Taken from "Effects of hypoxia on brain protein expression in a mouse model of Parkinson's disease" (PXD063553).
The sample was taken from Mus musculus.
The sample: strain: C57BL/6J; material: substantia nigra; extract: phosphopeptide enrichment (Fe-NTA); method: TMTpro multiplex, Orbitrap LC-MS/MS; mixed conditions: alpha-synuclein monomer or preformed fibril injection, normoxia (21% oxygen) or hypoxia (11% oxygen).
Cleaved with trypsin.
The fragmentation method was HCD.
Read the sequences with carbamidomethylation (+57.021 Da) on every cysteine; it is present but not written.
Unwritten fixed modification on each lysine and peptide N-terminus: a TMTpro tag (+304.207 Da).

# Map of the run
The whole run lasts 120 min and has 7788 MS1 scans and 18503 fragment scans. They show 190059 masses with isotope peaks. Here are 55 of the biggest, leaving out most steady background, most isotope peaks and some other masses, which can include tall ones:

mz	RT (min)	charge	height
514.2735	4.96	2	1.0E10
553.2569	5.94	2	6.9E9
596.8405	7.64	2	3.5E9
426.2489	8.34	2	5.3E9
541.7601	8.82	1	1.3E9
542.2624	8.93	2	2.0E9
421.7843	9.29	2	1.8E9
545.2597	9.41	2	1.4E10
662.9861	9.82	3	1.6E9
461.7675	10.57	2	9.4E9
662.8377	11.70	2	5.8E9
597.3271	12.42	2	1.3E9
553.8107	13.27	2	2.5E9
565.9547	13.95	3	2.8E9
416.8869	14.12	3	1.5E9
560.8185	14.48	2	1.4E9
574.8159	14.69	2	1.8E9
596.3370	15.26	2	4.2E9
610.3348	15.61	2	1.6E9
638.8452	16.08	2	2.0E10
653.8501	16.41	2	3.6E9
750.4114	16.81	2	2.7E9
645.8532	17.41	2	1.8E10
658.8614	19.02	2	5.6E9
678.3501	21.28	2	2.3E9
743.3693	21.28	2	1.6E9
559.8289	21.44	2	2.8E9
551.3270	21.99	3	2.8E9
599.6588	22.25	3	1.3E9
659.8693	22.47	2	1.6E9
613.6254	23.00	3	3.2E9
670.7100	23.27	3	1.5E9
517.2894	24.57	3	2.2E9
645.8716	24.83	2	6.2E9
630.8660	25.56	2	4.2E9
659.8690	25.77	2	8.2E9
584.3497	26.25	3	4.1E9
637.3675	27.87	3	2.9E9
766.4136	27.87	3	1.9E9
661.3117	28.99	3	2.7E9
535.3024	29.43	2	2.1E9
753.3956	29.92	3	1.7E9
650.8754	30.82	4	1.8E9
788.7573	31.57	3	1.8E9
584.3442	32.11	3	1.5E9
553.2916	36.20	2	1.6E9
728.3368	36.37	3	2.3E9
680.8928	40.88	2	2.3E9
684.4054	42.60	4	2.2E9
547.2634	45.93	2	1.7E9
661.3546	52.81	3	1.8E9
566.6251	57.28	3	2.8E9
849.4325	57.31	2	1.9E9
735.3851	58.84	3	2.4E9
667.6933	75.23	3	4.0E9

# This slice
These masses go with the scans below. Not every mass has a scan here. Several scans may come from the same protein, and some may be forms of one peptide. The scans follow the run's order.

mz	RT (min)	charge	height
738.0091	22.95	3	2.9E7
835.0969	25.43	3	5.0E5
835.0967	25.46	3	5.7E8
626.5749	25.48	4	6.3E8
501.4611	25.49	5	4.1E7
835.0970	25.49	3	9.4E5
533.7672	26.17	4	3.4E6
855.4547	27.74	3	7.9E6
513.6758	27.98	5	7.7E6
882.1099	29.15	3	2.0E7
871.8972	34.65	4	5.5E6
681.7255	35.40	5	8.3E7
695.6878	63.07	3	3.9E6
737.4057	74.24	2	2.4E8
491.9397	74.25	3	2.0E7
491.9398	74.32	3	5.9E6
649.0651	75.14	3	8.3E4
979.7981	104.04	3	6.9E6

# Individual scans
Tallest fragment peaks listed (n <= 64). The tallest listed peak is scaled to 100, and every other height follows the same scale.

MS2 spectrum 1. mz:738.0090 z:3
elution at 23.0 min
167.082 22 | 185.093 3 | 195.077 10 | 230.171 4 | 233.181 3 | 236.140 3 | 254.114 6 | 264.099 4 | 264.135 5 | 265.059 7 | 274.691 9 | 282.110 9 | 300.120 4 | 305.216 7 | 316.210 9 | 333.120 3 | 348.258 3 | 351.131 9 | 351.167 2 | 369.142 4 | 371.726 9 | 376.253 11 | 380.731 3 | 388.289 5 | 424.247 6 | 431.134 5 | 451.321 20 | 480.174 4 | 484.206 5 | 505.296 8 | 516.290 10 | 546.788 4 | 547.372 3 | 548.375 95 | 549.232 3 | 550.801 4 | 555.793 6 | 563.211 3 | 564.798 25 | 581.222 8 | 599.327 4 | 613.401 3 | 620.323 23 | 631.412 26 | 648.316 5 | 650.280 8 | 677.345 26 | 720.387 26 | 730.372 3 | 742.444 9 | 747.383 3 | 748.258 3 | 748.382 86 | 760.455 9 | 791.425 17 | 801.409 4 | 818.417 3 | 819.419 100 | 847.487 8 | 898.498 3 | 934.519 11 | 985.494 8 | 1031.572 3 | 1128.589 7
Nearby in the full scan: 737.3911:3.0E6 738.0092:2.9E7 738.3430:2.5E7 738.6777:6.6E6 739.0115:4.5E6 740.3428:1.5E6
Marked peaks: 451.32: y1; 548.38: y2; 274.69: y2 2+; 376.25: b1; 505.30: b2; 620.32: b3; 677.35: b4; 748.38: b5; 819.42: b6; 631.41: y3-H3PO4; 316.21: y3-H3PO4 2+; 760.46: y4-H3PO4; 380.73: y4-H3PO4 2+; 847.49: y5-H3PO4; 424.25: y5-H3PO4 2+; 934.52: y6-H3PO4; 1031.57: y7-H3PO4; 516.29: y7-H3PO4 2+; 648.32: y9-H3PO4 2+; 730.37: b5-H2O; 801.41: b6-H2O; 985.49: b8-H3PO4; 348.26: a1; 720.39: a5; 791.43: a6; 167.08: PS-H2O internal; 185.09: PS internal; 265.06: PS(ph) internal; 305.22: tag ion
Possible peptides: {"AEDGAAPS(ph)PSSET(ph)PK": "99%"}
Source protein: Myristoylated alanine-rich C-kinase substrate (Marcks, P26645)

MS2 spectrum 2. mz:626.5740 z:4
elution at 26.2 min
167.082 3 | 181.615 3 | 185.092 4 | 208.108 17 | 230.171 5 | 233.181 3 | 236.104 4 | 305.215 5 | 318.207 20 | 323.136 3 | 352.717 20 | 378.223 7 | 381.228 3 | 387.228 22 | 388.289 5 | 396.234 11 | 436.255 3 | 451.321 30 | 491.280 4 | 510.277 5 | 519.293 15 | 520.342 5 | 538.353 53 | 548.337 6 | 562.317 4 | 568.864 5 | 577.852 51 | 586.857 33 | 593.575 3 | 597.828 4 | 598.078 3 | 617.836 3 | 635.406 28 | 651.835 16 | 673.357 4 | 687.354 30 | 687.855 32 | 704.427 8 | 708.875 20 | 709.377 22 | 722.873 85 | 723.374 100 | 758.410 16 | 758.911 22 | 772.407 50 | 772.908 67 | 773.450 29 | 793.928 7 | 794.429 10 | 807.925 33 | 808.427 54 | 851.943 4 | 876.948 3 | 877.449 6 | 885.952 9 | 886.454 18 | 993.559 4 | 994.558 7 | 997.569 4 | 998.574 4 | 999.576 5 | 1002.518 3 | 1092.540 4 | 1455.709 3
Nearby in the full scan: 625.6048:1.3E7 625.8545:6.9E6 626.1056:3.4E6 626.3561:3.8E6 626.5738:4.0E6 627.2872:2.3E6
Marked peaks: 451.32: y1; 538.35: y2; 635.41: y3; 318.21: y3 2+; 491.28: b2; 562.32: b3; 510.28: b7 2+; 651.84: b10 2+; 687.35: b11 2+; 722.87: b12 2+; 772.41: b13 2+; 807.93: b14 2+; 520.34: y2-H2O; 704.43: y4-H3PO4; 352.72: y4-H3PO4 2+; 396.23: y5-H3PO4 2+; 1002.52: b7-NH3; 885.95: b16-H3PO4 2+; 305.22: tag ion; 687.86: b11 2+ iso1; 723.37: b12 2+ iso1; 772.91: b13 2+ iso1; 808.43: b14 2+ iso1; 886.45: b16-H3PO4 2+ iso1
Possible peptides: {"GEATAERPGEAAVASS(ph)PSK": "98%"}
Source protein: Myristoylated alanine-rich C-kinase substrate (Marcks, P26645)

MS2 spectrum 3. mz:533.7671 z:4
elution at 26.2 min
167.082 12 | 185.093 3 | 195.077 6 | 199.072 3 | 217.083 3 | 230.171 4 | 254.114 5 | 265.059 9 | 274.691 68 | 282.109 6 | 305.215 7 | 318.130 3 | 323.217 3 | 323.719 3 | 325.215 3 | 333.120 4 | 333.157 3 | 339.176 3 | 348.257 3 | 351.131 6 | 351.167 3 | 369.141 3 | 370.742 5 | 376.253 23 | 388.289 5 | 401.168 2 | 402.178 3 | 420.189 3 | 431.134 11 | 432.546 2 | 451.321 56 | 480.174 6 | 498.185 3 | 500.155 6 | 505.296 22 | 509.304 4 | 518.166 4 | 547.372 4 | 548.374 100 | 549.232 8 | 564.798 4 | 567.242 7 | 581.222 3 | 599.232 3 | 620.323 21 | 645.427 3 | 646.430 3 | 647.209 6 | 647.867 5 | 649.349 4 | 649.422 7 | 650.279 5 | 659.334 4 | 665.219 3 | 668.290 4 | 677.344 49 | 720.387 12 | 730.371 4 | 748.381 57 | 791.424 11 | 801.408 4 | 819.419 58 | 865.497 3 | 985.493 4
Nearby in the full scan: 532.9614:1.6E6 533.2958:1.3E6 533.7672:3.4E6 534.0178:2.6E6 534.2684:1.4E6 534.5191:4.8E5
Relative to scan 1, this peptide measures about 79.97 Da lighter. The peaks in common include that scan's b2, b3, b4, b5, b6, y1, y2 and y2 2+.
Marked peaks: 451.32: y1; 548.37: y2; 274.69: y2 2+; 649.42: y3; 325.22: y3 2+; 865.50: y5; 376.25: b1; 505.30: b2; 620.32: b3; 677.34: b4; 748.38: b5; 819.42: b6; 659.33: b4-H2O; 730.37: b5-H2O; 801.41: b6-H2O; 985.49: b8-H3PO4; 348.26: a1; 649.35: a4; 720.39: a5; 791.42: a6; 167.08: PS-H2O internal; 185.09: PS internal; 199.07: SE-H2O internal; 217.08: SE internal; 265.06: PS(ph) internal; 318.13: SET internal; 401.17: PSSE internal; 665.22: PS(ph)PSSE internal; 305.22: tag ion
Possible peptides: {"AEDGAAPS(ph)PSSETPK": "80%", "AEDGAAPSPS(ph)SETPK": "15%"}
The doubt is over which residue is modified.
Source protein: Myristoylated alanine-rich C-kinase substrate (Marcks, P26645)

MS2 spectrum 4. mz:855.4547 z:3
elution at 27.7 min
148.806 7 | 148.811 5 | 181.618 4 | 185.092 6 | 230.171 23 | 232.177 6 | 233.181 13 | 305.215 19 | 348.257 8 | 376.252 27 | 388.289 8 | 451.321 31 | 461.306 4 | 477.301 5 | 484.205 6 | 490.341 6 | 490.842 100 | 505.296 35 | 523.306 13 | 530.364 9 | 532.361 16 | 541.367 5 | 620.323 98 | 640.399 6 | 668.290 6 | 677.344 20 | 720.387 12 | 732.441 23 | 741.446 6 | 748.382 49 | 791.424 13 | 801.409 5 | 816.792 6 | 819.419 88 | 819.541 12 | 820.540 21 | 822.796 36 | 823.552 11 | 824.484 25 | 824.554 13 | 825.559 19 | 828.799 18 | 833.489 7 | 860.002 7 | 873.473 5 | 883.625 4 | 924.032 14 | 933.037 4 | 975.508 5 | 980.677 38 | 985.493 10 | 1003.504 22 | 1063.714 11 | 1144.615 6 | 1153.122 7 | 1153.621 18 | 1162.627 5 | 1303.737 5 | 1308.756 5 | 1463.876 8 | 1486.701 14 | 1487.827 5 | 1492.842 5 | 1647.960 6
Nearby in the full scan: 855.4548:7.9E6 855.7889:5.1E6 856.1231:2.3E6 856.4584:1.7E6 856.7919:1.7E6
Compared with scan 1, this peptide measures about 352.34 Da heavier. Recurring here: that scan's b1, b2, b3, b4, b5, b6 and y1.
Marked peaks: 451.32: y1; 883.63: y2; 980.68: y3; 490.84: y3 2+; 873.47: y10 2+; 376.25: b1; 505.30: b2; 620.32: b3; 677.34: b4; 748.38: b5; 819.42: b6; 1003.50: b8; 1063.71: y4-H3PO4; 532.36: y4-H3PO4 2+; 640.40: y6-H3PO4 2+; 1463.88: y8-H3PO4; 732.44: y8-H3PO4 2+; 1647.96: y10-H3PO4; 824.48: y10-H3PO4 2+; 860.00: y11-H3PO4 2+; 924.03: y13-H3PO4 2+; 801.41: b6-H2O; 985.49: b8-H2O; 1486.70: b13-H3PO4; 348.26: a1; 477.30: a2; 720.39: a5; 791.42: a6; 975.51: a8; 822.80: precursor-H3PO4 3+; 185.09: PS internal; 530.36: PK internal; 305.22: tag ion
Possible peptides: {"AEDGAAPSPSSET(ph)PKK": "95%"}
Source protein: Myristoylated alanine-rich C-kinase substrate (Marcks, P26645)

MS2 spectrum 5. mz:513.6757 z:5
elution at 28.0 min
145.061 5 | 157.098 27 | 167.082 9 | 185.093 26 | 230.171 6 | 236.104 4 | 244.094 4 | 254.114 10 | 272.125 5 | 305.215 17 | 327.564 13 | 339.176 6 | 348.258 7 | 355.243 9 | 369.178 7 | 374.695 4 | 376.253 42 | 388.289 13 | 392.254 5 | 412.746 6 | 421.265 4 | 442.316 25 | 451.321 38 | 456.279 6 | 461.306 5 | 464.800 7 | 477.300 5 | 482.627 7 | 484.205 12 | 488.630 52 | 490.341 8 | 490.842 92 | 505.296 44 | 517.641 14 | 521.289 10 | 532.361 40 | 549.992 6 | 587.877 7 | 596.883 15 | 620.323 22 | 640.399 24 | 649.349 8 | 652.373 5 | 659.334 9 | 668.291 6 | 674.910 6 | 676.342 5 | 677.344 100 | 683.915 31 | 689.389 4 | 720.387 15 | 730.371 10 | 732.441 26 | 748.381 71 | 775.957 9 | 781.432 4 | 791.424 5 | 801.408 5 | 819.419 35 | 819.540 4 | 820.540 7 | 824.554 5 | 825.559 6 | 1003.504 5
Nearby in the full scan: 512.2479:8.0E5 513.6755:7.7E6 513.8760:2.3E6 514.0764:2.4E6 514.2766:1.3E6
Same neutral mass as scan 4, at another charge and at about the same time. The peaks in common include scan 4's b2, b3, b4, b5, b6, b8, y1 and y3 2+.
Marked peaks: 451.32: y1; 442.32: y2 2+; 490.84: y3 2+; 327.56: y3 3+; 689.39: y6 2+; 781.43: y8 2+; 521.29: y8 3+; 730.37: y15 3+; 376.25: b1; 505.30: b2; 620.32: b3; 677.34: b4; 748.38: b5; 819.42: b6; 1003.50: b8; 532.36: y4-H3PO4 2+; 596.88: y5-H3PO4 2+; 640.40: y6-H3PO4 2+; 683.92: y7-H3PO4 2+; 732.44: y8-H3PO4 2+; 775.96: y9-H3PO4 2+; 659.33: b4-H2O; 801.41: b6-H2O; 348.26: a1; 477.30: a2; 649.35: a4; 720.39: a5; 791.42: a6; 157.10: PS-CO internal; 167.08: PS-H2O internal; 185.09: PS internal; 244.09: DGA internal; 254.11: SPS-H2O internal; 272.13: SPS internal; 369.18: PSPS internal; 305.22: tag ion
Possible peptides: {"AEDGAAPSPSSET(ph)PKK": "99%"}
Source protein: Myristoylated alanine-rich C-kinase substrate (Marcks, P26645)

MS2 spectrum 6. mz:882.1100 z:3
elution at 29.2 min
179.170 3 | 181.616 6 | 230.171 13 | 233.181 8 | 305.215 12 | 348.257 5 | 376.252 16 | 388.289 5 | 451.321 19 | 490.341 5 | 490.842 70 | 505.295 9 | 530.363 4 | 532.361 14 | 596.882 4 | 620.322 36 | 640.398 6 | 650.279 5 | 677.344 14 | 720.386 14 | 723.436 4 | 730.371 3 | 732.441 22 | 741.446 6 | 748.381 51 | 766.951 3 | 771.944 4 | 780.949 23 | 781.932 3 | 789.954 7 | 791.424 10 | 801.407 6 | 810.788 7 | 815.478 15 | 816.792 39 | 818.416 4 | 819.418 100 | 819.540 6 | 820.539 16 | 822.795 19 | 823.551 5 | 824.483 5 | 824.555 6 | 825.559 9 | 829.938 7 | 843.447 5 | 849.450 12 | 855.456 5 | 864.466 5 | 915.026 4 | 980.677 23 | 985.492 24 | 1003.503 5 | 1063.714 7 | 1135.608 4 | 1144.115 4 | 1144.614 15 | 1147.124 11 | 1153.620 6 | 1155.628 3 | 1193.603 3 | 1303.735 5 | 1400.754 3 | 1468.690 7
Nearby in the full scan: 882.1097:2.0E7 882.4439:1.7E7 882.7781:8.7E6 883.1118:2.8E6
Against scan 4, this peptide measures about 79.97 Da heavier. The peaks in common include scan 4's b2, b3, b4, b5, b6, y1, y3 and y3 2+.
Marked peaks: 451.32: y1; 980.68: y3; 490.84: y3 2+; 376.25: b1; 505.30: b2; 620.32: b3; 677.34: b4; 748.38: b5; 819.42: b6; 1063.71: y4-H3PO4; 532.36: y4-H3PO4 2+; 596.88: y5-H3PO4 2+; 640.40: y6-H3PO4 2+; 732.44: y8-H3PO4 2+; 864.47: y10-H3PO4 2+; 730.37: b5-H2O; 801.41: b6-H2O; 985.49: b8-H3PO4; 348.26: a1; 720.39: a5; 791.42: a6; 849.45: precursor-H3PO4 3+; 530.36: PK internal; 305.22: tag ion
Possible peptides: {"AEDGAAPS(ph)PSSET(ph)PKK": "85%", "AEDGAAPSPS(ph)SET(ph)PKK": "15%"}
The doubt is over which residue is modified.
Source protein: Myristoylated alanine-rich C-kinase substrate (Marcks, P26645)

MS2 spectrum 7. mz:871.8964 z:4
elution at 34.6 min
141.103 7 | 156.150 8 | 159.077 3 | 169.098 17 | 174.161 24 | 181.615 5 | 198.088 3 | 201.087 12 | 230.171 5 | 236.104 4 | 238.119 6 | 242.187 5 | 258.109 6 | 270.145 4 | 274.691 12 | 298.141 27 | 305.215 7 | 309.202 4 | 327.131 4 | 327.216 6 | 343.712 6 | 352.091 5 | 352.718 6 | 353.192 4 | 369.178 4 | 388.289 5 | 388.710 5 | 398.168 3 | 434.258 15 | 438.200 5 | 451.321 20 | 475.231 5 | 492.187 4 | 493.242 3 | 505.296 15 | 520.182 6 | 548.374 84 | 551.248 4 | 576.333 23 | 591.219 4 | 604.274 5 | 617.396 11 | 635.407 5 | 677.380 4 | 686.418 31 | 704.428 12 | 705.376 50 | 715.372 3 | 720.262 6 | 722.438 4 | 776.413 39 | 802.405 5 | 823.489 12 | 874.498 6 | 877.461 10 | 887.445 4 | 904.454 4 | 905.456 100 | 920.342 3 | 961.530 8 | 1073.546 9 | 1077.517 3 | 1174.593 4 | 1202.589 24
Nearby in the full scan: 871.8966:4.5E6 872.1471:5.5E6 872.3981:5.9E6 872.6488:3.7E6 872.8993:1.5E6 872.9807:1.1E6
Marked peaks: 451.32: y1; 548.37: y2; 274.69: y2 2+; 715.37: y3; 802.41: y4; 1077.52: y7; 434.26: b1; 505.30: b2; 576.33: b3; 705.38: b4; 776.41: b5; 905.46: b6; 1073.55: b8; 1202.59: b9; 617.40: y3-H3PO4; 309.20: y3-H3PO4 2+; 704.43: y4-H3PO4; 352.72: y4-H3PO4 2+; 887.45: b6-H2O; 677.38: a4; 877.46: a6; 1174.59: a9; 141.10: PA-CO internal; 159.08: AS internal; 169.10: PA internal; 201.09: AE internal; 258.11: AEG internal; 298.14: AEP internal; 352.09: PSS(ph) internal; 369.18: AEPA internal; 520.18: PSS(ph)PA internal; 591.22: PSS(ph)PAA internal; 305.22: tag ion
Possible peptides: {"EAAEAEPAEPSS(ph)PAAEAEGASASSTSS(ph)PK": "55%", "EAAEAEPAEPS(ph)SPAAEAEGASASSTSS(ph)PK": "10%", "EAAEAEPAEPSSPAAEAEGAS(ph)ASSTSS(ph)PK": "10%"}
The doubt is over which residue is modified.
Source protein: Myristoylated alanine-rich C-kinase substrate (Marcks, P26645), if the peptide is right

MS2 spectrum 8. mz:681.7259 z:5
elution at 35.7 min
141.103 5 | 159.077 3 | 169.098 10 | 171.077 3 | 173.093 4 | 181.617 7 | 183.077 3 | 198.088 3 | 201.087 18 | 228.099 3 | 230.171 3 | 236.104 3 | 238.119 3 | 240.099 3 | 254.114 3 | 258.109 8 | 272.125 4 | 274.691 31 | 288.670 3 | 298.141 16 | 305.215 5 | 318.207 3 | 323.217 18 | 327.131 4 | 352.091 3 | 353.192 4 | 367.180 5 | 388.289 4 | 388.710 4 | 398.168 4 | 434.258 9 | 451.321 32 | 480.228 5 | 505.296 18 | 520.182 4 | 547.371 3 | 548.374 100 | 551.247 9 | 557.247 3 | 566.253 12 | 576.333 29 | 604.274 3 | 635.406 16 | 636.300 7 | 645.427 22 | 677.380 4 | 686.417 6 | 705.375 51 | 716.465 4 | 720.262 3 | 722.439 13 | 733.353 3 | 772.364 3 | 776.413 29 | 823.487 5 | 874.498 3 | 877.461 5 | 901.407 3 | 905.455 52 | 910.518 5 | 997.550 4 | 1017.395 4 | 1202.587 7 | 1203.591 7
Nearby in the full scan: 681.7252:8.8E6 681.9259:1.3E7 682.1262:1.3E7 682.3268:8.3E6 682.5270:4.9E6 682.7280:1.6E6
Marked peaks: 451.32: y1; 548.37: y2; 274.69: y2 2+; 635.41: y3; 318.21: y3 2+; 722.44: y4; 823.49: y5; 910.52: y6; 997.55: y7; 434.26: b1; 505.30: b2; 576.33: b3; 705.38: b4; 776.41: b5; 905.46: b6; 1202.59: b9; 677.38: a4; 877.46: a6; 141.10: PA-CO internal; 159.08: AS internal; 169.10: PA internal; 173.09: AE-CO internal; 183.08: AE-H2O internal; 201.09: AE internal; 240.10: AEG-H2O internal; 254.11: AAE-H2O internal; 258.11: AEG internal; 272.13: AAE internal; 298.14: AEP internal; 352.09: PSS(ph) internal; 520.18: PSS(ph)PA internal; 305.22: tag ion; 1203.59: b9 iso1
Possible peptides: {"EAAEAEPAEPSS(ph)PAAEAEGASASSTSSPK": "65%", "EAAEAEPAEPS(ph)SPAAEAEGASASSTSSPK": "15%", "EAAEAEPAEPSSPAAEAEGAS(ph)ASSTSSPK": "15%"}
The doubt is over which residue is modified.
Source protein: Myristoylated alanine-rich C-kinase substrate (Marcks, P26645)

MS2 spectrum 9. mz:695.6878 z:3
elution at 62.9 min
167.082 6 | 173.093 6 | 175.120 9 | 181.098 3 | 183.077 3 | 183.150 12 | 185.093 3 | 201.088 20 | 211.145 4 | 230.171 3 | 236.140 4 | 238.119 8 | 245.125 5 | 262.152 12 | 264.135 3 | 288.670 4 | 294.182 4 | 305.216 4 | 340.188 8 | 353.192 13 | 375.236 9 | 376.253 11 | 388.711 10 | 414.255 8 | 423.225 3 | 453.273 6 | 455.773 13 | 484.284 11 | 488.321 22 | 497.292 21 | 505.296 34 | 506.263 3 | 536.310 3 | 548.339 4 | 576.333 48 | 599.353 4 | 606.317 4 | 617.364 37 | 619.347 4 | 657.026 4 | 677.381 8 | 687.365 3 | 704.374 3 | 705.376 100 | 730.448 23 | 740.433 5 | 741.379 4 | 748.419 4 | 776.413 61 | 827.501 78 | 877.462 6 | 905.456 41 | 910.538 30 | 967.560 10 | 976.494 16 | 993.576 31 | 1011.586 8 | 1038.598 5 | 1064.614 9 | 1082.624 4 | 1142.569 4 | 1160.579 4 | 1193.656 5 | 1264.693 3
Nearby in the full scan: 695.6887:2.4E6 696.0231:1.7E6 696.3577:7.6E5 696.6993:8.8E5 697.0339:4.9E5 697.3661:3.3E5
Marked peaks: 175.12: y1; 262.15: y2; 375.24: y3; 488.32: y4; 617.36: y5; 730.45: y6; 827.50: y7; 414.26: y7 2+; 376.25: b1; 505.30: b2; 576.33: b3; 705.38: b4; 776.41: b5; 905.46: b6; 976.49: b7; 245.13: y2-NH3; 599.35: y5-H2O; 910.54: y8-H3PO4; 455.77: y8-H3PO4 2+; 1011.59: y9-H3PO4; 1082.62: y10-H3PO4; 687.37: b4-H2O; 1160.58: b9-H3PO4; 548.34: a3; 677.38: a4; 748.42: a5; 877.46: a6; 173.09: AT internal; 183.08: EA-H2O internal; 183.15: PI-CO internal; 201.09: EA internal; 211.15: PI internal; 340.19: PIE internal; 453.27: PIEL internal; 305.22: tag ion
Possible peptides: {"AEAEAEATT(ph)PIELISR": "99%"}
Source protein: Protein turtle homolog B (Igsf9b, E9PZ19)

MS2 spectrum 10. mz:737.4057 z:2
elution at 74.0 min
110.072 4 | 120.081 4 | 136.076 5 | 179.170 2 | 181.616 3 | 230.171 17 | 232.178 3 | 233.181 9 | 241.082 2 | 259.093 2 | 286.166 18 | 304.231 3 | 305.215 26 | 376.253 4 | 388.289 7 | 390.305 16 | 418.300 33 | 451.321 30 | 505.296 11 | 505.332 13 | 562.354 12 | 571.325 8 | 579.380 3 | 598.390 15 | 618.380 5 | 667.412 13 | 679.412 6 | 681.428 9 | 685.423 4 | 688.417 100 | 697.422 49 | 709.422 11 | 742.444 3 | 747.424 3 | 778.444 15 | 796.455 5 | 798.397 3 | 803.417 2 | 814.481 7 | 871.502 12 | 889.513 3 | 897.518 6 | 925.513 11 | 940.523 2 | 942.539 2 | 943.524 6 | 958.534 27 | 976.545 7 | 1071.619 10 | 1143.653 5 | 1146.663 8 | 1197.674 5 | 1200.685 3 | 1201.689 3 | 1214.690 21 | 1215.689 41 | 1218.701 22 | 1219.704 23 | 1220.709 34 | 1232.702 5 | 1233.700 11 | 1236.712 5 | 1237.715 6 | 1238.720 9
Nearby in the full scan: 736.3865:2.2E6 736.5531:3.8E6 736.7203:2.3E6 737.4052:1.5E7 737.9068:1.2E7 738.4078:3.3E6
Marked peaks: 451.32: y1; 598.39: y2; 418.30: b1; 505.33: b2; 562.35: b3; 709.42: b4; 667.41: y3-H3PO4; 814.48: y4-H3PO4; 871.50: y5-H3PO4; 958.53: y6-H3PO4; 778.44: b5-H3PO4; 925.51: b6-H3PO4; 390.31: a1; 681.43: a4; 688.42: precursor-H3PO4 2+; 120.08: Imm-F; 305.22: tag ion
Possible peptides: {"LSGFS(ph)FK": "99%"}
Source protein: Myristoylated alanine-rich C-kinase substrate (Marcks, P26645)

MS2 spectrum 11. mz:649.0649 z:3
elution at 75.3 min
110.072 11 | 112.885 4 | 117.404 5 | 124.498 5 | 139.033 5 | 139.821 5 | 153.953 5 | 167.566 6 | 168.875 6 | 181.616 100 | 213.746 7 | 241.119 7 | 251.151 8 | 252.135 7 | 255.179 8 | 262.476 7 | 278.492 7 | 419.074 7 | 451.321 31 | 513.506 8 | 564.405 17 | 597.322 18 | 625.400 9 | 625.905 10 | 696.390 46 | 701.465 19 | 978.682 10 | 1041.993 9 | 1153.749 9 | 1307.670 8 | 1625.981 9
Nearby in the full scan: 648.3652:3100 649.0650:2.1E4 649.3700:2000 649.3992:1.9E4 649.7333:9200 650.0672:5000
Marked peaks: 451.32: y1; 564.41: y2; 701.47: y3; 625.40: y9 2+; 597.32: b2; 696.39: b3; 252.14: PPG internal; 110.07: Imm-H; 625.91: y9 2+ iso1
Possible peptides: {"YEVPPGALLHLK": "90%"}
Source protein: Receptor-type tyrosine-protein phosphatase N2 (Ptprn2, P80560)

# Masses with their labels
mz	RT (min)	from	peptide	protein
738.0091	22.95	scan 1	AEDGAAPS(ph)PSSET(ph)PK	Marcks
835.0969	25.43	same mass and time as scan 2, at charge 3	GEATAERPGEAAVASS(ph)PSK	Marcks
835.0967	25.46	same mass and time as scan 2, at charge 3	GEATAERPGEAAVASS(ph)PSK	Marcks
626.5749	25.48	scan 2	GEATAERPGEAAVASS(ph)PSK	Marcks
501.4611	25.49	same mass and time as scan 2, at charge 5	GEATAERPGEAAVASS(ph)PSK	Marcks
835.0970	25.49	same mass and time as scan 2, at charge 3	GEATAERPGEAAVASS(ph)PSK	Marcks
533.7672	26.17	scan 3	AEDGAAPS(ph)PSSETPK (site uncertain)	Marcks
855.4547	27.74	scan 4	AEDGAAPSPSSET(ph)PKK	Marcks
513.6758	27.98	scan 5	AEDGAAPSPSSET(ph)PKK	Marcks
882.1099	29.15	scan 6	AEDGAAPS(ph)PSSET(ph)PKK (site uncertain)	Marcks
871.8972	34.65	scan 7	EAAEAEPAEPSS(ph)PAAEAEGASASSTSS(ph)PK (uncertain)	Marcks, if the peptide is right
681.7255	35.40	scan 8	EAAEAEPAEPSS(ph)PAAEAEGASASSTSSPK (site uncertain)	Marcks
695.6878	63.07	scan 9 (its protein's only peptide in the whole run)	AEAEAEATT(ph)PIELISR	Igsf9b (rests on one peptide)
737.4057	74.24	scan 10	LSGFS(ph)FK	Marcks
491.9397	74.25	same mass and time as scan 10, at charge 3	LSGFS(ph)FK	Marcks
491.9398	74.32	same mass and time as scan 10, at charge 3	LSGFS(ph)FK	Marcks
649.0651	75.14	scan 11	YEVPPGALLHLK	Ptprn2
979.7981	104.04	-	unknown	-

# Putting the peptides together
- Scans 1, 2, 3, 4, 5, 6, 8 and 10: 5 peptides of Myristoylated alanine-rich C-kinase substrate (Marcks, P26645). These scans cover residues 12-30, 102-146 and 159-165 of its 309 residues. Scan 7 may belong here too.